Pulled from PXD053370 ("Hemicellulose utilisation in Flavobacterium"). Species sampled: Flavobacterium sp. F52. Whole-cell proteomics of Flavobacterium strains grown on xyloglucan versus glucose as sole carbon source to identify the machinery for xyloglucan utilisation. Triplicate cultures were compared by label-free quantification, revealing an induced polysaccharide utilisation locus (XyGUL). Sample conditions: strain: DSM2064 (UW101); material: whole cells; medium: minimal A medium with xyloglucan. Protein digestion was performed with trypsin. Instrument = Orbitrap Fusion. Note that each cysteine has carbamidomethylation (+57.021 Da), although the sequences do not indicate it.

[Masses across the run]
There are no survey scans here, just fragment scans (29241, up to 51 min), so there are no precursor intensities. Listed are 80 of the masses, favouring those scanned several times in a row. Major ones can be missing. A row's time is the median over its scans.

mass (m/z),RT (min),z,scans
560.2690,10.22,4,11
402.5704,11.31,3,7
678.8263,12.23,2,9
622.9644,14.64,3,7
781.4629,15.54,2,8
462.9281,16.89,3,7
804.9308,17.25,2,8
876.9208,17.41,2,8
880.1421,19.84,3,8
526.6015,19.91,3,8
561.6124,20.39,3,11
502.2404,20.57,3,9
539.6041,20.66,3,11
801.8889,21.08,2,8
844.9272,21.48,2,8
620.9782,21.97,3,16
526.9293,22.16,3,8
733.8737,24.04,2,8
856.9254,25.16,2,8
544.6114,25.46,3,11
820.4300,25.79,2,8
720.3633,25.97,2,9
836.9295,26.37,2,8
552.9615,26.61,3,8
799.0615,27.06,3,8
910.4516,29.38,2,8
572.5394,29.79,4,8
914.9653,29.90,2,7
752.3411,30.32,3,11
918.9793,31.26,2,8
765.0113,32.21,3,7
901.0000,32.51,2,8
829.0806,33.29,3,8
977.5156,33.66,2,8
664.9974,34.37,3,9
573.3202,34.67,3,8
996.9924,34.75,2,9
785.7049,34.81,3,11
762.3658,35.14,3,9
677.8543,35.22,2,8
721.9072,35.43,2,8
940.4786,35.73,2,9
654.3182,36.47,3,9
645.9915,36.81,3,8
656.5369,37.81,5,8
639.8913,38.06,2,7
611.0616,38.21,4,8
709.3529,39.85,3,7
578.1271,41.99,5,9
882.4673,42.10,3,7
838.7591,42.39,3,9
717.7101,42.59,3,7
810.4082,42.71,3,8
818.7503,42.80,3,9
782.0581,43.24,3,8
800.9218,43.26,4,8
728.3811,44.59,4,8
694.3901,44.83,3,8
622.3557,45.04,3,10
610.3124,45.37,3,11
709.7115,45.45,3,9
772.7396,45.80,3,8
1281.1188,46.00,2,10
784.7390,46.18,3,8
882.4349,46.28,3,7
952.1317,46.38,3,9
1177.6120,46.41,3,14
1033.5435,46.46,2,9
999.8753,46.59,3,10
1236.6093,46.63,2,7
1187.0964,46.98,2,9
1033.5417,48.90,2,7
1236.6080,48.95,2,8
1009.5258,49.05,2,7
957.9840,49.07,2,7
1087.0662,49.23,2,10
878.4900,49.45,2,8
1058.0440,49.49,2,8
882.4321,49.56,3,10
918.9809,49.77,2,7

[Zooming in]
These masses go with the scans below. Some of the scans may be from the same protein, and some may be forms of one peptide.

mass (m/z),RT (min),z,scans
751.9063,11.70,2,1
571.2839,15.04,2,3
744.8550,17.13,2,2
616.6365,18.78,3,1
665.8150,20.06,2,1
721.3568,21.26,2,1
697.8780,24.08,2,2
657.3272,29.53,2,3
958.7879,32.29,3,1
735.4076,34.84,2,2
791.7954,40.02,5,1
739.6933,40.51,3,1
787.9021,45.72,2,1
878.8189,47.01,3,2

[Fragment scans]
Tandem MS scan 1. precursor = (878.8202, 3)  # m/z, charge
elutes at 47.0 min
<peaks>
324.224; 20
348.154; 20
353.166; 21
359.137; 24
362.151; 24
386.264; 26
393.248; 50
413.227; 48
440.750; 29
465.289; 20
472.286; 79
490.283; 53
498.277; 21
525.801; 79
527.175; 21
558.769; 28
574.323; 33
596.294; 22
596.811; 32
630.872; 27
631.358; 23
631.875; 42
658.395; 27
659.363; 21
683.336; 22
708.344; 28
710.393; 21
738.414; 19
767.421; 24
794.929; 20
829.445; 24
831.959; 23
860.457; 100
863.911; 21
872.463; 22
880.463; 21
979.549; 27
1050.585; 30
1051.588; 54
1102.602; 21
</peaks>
Ion assignments:
324.224	int(PLL)
472.286	y4
738.414	b7
860.457	y7
979.549	b10
1050.585	b11
Proposed peptides:
  VPSNLNLAAVAPLLCAGITTWSPLR | weak, 55%

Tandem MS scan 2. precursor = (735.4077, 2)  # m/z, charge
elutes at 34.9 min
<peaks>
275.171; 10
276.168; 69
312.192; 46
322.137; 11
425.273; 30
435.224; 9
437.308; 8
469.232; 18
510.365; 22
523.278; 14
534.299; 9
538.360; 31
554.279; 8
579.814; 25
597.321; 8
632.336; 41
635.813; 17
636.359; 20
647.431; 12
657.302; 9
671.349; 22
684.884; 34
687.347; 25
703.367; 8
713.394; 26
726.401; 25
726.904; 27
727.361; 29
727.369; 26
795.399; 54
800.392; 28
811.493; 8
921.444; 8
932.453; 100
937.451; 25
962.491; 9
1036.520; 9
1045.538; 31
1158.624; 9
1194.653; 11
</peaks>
Ion assignments:
276.168	y2
312.192	b3
425.273	b4
510.365	a5
523.278	y9²⁺
538.360	b5
579.814	y10²⁺
632.336	y6
636.359	y11²⁺
684.884	y12²⁺
726.401	prec-H2O²⁺
726.904	prec-H2O²⁺ M+1
795.399	y7
932.453	y8
1045.538	y9
1158.624	y10
1194.653	b11
Proposed peptides:
  TPLLLHYAGLDTR | very strong, 99%

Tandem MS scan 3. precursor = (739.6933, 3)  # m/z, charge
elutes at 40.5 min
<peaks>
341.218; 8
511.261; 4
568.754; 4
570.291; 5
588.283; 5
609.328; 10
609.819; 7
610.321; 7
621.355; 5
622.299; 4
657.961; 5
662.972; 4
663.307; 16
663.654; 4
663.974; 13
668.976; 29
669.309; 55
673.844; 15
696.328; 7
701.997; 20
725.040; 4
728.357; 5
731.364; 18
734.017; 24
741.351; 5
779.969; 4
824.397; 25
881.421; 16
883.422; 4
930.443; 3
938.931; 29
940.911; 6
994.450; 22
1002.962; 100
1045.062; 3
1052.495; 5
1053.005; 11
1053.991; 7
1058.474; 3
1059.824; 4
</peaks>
Ion assignments:
341.218	b3
511.261	y7²⁺
570.291	b5
609.328	y9²⁺
621.355	y4
668.976	y15³⁺
669.309	y15³⁺ M+1
673.844	y10²⁺
701.997	y16³⁺
731.364	y11²⁺
734.017	prec-NH3³⁺
741.351	b12²⁺
824.397	y12²⁺
881.421	y13²⁺
938.931	y14²⁺
994.450	y15-NH3²⁺
1002.962	y15²⁺
1052.495	y16²⁺
1053.005	y16²⁺ M+1
Proposed peptides:
  LVQDNWDEPVREDWIFR | very strong, 99%

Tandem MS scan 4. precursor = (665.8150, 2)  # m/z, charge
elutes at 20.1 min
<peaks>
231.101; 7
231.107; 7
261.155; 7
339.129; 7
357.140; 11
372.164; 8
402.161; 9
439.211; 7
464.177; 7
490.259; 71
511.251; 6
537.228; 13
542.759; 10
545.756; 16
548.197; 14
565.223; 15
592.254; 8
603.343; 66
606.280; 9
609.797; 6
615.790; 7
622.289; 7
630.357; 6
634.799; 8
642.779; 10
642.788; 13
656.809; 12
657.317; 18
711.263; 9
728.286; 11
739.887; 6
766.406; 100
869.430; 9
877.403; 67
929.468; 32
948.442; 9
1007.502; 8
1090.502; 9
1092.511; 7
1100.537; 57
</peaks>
Ion assignments:
261.155	y2
402.161	b4
464.177	int(EGNY)
490.259	y5
537.228	a5
548.197	b5-NH3
565.223	b5
603.343	y6
606.280	y11-H2O²⁺
656.809	prec-H2O²⁺
657.317	prec-H2O²⁺ M+1
711.263	b6-NH3
728.286	b6
766.406	y7
929.468	y8
1100.537	y10
Proposed peptides:
  TEGNYYLSAANK | very strong, 99%
Protein: Ribonucleoside-diphosphate reductase, alpha chain (NU08_2077, A0A444VZE1, Flavobacterium anhuiense)

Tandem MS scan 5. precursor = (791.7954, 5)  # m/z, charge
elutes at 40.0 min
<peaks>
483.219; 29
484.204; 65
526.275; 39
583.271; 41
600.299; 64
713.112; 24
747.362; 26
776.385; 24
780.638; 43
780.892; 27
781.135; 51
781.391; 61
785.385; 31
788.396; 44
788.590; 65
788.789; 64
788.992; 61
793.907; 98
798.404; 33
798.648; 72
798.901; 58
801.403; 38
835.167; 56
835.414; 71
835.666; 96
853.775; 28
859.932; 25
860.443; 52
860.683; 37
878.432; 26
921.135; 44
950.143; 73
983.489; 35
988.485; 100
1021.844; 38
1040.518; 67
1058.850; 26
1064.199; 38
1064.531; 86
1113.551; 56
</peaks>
Ion assignments:
526.275	y9²⁺
600.299	b6-H2O
747.362	b7-H2O
788.396	prec-NH3⁵⁺
788.590	prec-NH3⁵⁺ M+1
788.789	prec-NH3⁵⁺ M+2
788.992	prec-NH3⁵⁺ M+3
801.403	y7
921.135	y24³⁺
950.143	y25³⁺
988.485	y26³⁺
1040.518	y18²⁺
1064.199	y29³⁺
1064.531	y29³⁺ M+1
Proposed peptides:
  QTTSTVFAGVDSGFNHLIRPMLYGSSHHIENISNPK | weak, 60%

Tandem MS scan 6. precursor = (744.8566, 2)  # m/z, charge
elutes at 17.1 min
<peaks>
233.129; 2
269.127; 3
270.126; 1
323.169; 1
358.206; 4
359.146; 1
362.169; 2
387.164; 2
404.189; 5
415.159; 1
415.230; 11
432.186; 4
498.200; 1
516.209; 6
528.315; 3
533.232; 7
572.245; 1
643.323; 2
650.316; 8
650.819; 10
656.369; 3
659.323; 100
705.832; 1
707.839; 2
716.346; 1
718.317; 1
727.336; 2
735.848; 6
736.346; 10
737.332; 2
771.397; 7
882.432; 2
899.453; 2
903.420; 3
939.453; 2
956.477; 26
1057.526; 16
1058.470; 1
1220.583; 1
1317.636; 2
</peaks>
Ion assignments:
269.127	b3
358.206	y3
362.169	int(PYT)
404.189	a4
415.159	b4-NH3
415.230	y4
432.186	b4
516.209	b5-NH3
528.315	y5
533.232	b5
572.245	b6-H2O
650.316	y12-H2O²⁺
650.819	y12-H2O²⁺ M+1
656.369	y6
659.323	y12²⁺
707.839	y13-NH3²⁺
716.346	y13²⁺
718.317	b7
735.848	prec-H2O²⁺
736.346	prec-NH3²⁺
771.397	y7
882.432	y8-NH3
899.453	y8
939.453	y9-NH3
956.477	y9
1057.526	y10
1220.583	y11
1317.636	y12
Proposed peptides:
  GNPYTGQDQIGPNK | very strong, 99%
Protein: Hydrolase (BB050_00204, A0AAC9GGD4, Flavobacterium anhuiense)

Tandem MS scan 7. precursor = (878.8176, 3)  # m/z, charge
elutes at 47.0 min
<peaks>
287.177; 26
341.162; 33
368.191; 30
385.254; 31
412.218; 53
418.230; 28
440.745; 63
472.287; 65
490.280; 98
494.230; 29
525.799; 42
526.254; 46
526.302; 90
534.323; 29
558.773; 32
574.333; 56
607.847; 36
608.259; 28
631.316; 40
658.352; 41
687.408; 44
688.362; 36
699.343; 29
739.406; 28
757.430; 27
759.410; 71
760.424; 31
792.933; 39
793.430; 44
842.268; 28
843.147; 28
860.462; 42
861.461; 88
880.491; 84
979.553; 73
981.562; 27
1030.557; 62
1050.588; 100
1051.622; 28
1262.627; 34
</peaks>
Ion assignments:
385.254	y3
412.218	int(PSNL)
472.287	y4
631.316	y11²⁺
759.410	y6
792.933	y14²⁺
793.430	y14²⁺ M+1
860.462	y7
880.491	b9
979.553	b10
1030.557	y9
1050.588	b11
Proposed peptides:
  VPSNLNLAAVAPLLCAGITTWSPLR | strong, 90%

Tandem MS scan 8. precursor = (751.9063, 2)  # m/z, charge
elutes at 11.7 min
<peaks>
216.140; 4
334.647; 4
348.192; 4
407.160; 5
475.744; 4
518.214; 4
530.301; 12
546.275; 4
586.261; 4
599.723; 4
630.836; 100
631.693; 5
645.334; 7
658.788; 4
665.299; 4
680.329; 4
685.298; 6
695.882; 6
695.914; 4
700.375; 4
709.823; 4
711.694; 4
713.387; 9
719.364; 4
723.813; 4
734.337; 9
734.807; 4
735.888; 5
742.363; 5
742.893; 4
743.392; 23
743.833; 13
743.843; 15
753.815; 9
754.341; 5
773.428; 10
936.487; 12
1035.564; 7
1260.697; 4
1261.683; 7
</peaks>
Ion assignments:
530.301	y4
630.836	y10²⁺
645.334	y5
742.893	prec-H2O²⁺
743.392	prec-NH3²⁺
773.428	y6
936.487	y7
1035.564	y8
Proposed peptides:
  NKPQVYKDQNLR | very strong, 99%
Protein: Ribonucleoside-diphosphate reductase, alpha chain (NU08_2077, A0A444VZE1, Flavobacterium anhuiense)

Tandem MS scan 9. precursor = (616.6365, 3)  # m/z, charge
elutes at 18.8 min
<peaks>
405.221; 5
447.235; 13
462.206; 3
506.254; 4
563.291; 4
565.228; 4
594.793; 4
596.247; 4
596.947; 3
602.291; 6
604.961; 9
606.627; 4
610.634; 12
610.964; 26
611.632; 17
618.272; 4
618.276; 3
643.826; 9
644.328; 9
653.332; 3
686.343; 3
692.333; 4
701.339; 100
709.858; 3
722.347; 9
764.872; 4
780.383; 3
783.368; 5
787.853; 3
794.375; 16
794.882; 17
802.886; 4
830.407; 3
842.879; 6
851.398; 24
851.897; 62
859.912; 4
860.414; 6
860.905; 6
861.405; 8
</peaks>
Ion assignments:
405.221	b3
447.235	y3
610.634	prec-H2O³⁺
610.964	prec-NH3³⁺
643.826	b11²⁺
644.328	b11²⁺ M+1
692.333	b12-H2O²⁺
701.339	b12²⁺
722.347	y12²⁺
794.375	b13²⁺
794.882	b13²⁺ M+1
842.879	b14-NH3²⁺
851.398	b14²⁺
Proposed peptides:
  FTRPTPSDREVDWNK | strong, 90%

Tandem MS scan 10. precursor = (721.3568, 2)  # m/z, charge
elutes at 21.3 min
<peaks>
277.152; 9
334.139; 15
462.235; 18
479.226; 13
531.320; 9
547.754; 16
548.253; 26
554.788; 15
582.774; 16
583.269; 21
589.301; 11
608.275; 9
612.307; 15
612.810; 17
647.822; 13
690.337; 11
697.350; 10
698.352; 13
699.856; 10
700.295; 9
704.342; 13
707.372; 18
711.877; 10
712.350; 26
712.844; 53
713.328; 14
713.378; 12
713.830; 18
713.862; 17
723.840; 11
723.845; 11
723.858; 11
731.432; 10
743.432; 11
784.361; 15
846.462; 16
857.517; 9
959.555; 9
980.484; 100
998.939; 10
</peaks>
Ion assignments:
334.139	b3
462.235	b4
479.226	y5
554.788	y11²⁺
608.275	y6-H2O
612.307	y12²⁺
612.810	y12²⁺ M+1
647.822	y13²⁺
698.352	b7-NH3
712.350	prec-H2O²⁺
712.844	prec-NH3²⁺
784.361	y8
980.484	y10
Proposed peptides:
  FADKPVGTFSGGMK | strong, 90%

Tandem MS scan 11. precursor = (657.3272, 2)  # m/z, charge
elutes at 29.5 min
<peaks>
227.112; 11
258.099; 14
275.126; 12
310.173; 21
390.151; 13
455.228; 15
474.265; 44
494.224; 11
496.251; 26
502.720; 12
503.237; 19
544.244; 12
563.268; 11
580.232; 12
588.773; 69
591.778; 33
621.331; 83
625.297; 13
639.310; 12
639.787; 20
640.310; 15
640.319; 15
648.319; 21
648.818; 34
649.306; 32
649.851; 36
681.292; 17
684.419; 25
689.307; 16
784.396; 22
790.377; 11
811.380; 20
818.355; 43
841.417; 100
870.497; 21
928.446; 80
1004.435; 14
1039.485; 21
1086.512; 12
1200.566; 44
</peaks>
Ion assignments:
455.228	b6-H2O
474.265	y4
563.268	y11-H2O²⁺
591.778	y12-H2O²⁺
621.331	y5
648.319	prec-H2O²⁺
648.818	prec-NH3²⁺
784.396	y6
841.417	y7
928.446	y8
1086.512	y10
1200.566	y12
Proposed peptides:
  IGGGTSGYFGELR | very strong, 99%
Protein: Ribonucleoside-diphosphate reductase, alpha chain (NU08_2077, A0A444VZE1, Flavobacterium anhuiense)

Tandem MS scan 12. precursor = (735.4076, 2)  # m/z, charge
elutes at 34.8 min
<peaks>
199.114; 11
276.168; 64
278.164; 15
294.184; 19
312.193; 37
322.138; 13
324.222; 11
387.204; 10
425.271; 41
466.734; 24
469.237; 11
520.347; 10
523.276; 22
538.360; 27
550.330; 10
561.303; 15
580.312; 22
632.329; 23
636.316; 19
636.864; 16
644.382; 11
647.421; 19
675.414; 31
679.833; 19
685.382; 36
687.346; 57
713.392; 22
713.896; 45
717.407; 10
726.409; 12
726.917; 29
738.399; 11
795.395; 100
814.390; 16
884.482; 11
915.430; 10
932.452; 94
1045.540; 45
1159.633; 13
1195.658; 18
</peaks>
The same precursor as scan 2 and at about the same time. The peaks in common include that scan's b4, b5, y2, y6, y7, y8, y9 and y9²⁺.
Ion assignments:
276.168	y2
294.184	b3-H2O
312.193	b3
425.271	b4
466.734	y8²⁺
520.347	b5-H2O
523.276	y9²⁺
538.360	b5
561.303	y5
632.329	y6
647.421	a6
675.414	b6
726.409	prec-H2O²⁺
795.395	y7
915.430	y8-NH3
932.452	y8
1045.540	y9
Proposed peptides:
  TPLLLHYAGLDTR | very strong, 99%

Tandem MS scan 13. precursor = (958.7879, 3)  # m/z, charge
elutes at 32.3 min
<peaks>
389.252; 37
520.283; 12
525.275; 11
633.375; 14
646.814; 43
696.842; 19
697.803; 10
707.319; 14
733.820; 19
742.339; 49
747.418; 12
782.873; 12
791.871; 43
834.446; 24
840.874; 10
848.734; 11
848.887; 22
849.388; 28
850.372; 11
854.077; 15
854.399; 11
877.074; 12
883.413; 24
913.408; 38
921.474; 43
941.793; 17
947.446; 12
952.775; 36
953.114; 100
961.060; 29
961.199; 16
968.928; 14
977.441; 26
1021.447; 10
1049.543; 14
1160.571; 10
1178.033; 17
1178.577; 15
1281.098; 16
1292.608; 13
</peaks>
Ion assignments:
389.252	y3
520.283	y4
525.275	y9²⁺
633.375	y5
646.814	y11²⁺
697.803	b12-H2O²⁺
733.820	b13-NH3²⁺
742.339	b13²⁺
747.418	y6
782.873	b14-H2O²⁺
791.871	b14²⁺
834.446	y7
848.887	b15²⁺
849.388	b15²⁺ M+1
913.408	b16²⁺
921.474	y8
952.775	prec-H2O³⁺
953.114	prec-NH3³⁺
968.928	b17-NH3²⁺
977.441	b17²⁺
1049.543	y9
1160.571	y10-H2O
1178.033	b21²⁺
1178.577	y10
1292.608	y11
Proposed peptides:
  LNSPESYKEYSNAVNEQSSNLMTIR | strong, 90%

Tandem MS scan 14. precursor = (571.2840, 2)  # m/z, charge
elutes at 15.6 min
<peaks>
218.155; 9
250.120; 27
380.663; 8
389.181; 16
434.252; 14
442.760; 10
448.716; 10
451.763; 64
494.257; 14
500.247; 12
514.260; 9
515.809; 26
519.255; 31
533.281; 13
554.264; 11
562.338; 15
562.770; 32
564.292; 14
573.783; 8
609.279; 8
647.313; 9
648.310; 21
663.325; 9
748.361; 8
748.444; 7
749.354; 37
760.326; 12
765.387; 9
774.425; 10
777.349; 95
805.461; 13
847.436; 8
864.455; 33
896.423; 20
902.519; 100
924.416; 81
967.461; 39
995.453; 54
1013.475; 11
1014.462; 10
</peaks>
Ion assignments:
250.120	a2
380.663	b6-NH3²⁺
389.181	b6²⁺
494.257	y4
500.247	int(VRDE)
514.260	y8²⁺
533.281	b4
562.770	prec-NH3²⁺
609.279	y5
648.310	b5
748.361	y6-NH3
749.354	a6
760.326	b6-NH3
765.387	y6
777.349	b6
847.436	y7-NH3
864.455	y7
896.423	a7
924.416	b7
967.461	a8
995.453	b8
Proposed peptides:
  NYVRDEFAK | very strong, 99%
Protein: Orotate phosphoribosyltransferase (pyrE, A0AAC9D046, Flavobacterium anhuiense)

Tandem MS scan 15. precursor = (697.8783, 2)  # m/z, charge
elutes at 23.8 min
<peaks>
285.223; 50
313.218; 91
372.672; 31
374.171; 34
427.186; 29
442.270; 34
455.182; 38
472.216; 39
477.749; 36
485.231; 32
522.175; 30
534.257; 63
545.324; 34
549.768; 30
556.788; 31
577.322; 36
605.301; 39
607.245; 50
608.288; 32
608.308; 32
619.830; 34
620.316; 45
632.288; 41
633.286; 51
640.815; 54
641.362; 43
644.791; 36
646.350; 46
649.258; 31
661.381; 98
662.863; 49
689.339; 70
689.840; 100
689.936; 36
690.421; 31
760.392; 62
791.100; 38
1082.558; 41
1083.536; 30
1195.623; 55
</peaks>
Ion assignments:
285.223	a3
313.218	b3
442.270	b4
661.381	y6
1195.623	y10
Proposed peptides:
  AKLEYENSLSLK | strong, 90%

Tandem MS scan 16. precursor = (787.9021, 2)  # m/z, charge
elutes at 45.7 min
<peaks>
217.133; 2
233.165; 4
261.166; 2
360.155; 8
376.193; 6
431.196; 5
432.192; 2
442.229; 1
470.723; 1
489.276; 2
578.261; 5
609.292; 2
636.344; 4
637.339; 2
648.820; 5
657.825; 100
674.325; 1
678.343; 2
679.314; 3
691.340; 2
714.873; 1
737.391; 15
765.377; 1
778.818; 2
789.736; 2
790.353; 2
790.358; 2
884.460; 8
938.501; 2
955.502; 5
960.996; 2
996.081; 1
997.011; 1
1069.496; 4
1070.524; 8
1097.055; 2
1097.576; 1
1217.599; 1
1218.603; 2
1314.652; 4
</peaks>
Ion assignments:
233.165	a2
360.155	int(PFD)
376.193	y4
489.276	y5
578.261	int(PFDAF)
636.344	y6
648.820	y12-H2O²⁺
657.825	y12²⁺
691.340	b6
737.391	y7
884.460	y8
955.502	y9
1070.524	y10
1217.599	y11
1218.603	y11 M+1
1314.652	y12
Proposed peptides:
  FIPFDAFTFLGGSR | very strong, 99%

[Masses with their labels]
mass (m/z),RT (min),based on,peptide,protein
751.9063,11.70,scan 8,NKPQVYKDQNLR,"Ribonucleoside-diphosphate reductase, alpha chain (A0A444VZE1)"
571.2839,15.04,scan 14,NYVRDEFAK,pyrE
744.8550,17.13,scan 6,GNPYTGQDQIGPNK,Hydrolase (A0AAC9GGD4)
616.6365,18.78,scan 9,FTRPTPSDREVDWNK,-
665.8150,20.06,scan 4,TEGNYYLSAANK,"Ribonucleoside-diphosphate reductase, alpha chain (A0A444VZE1)"
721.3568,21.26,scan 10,FADKPVGTFSGGMK,-
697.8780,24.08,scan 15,AKLEYENSLSLK,-
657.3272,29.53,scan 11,IGGGTSGYFGELR,"Ribonucleoside-diphosphate reductase, alpha chain (A0A444VZE1)"
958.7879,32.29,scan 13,LNSPESYKEYSNAVNEQSSNLMTIR,-
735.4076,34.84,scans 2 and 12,TPLLLHYAGLDTR,-
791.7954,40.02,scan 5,QTTSTVFAGVDSGFNHLIRPMLYGSSHHIENISNPK (uncertain),-
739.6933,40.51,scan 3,LVQDNWDEPVREDWIFR,-
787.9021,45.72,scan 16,FIPFDAFTFLGGSR,-
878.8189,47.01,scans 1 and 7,VPSNLNLAAVAPLLCAGITTWSPLR,-

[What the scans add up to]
- Scans 4, 8 and 11: 3 peptides of Ribonucleoside-diphosphate reductase, alpha chain (NU08_2077, A0A444VZE1, Flavobacterium anhuiense). These scans cover residues 121-133, 248-259 and 318-329 of its 565 residues.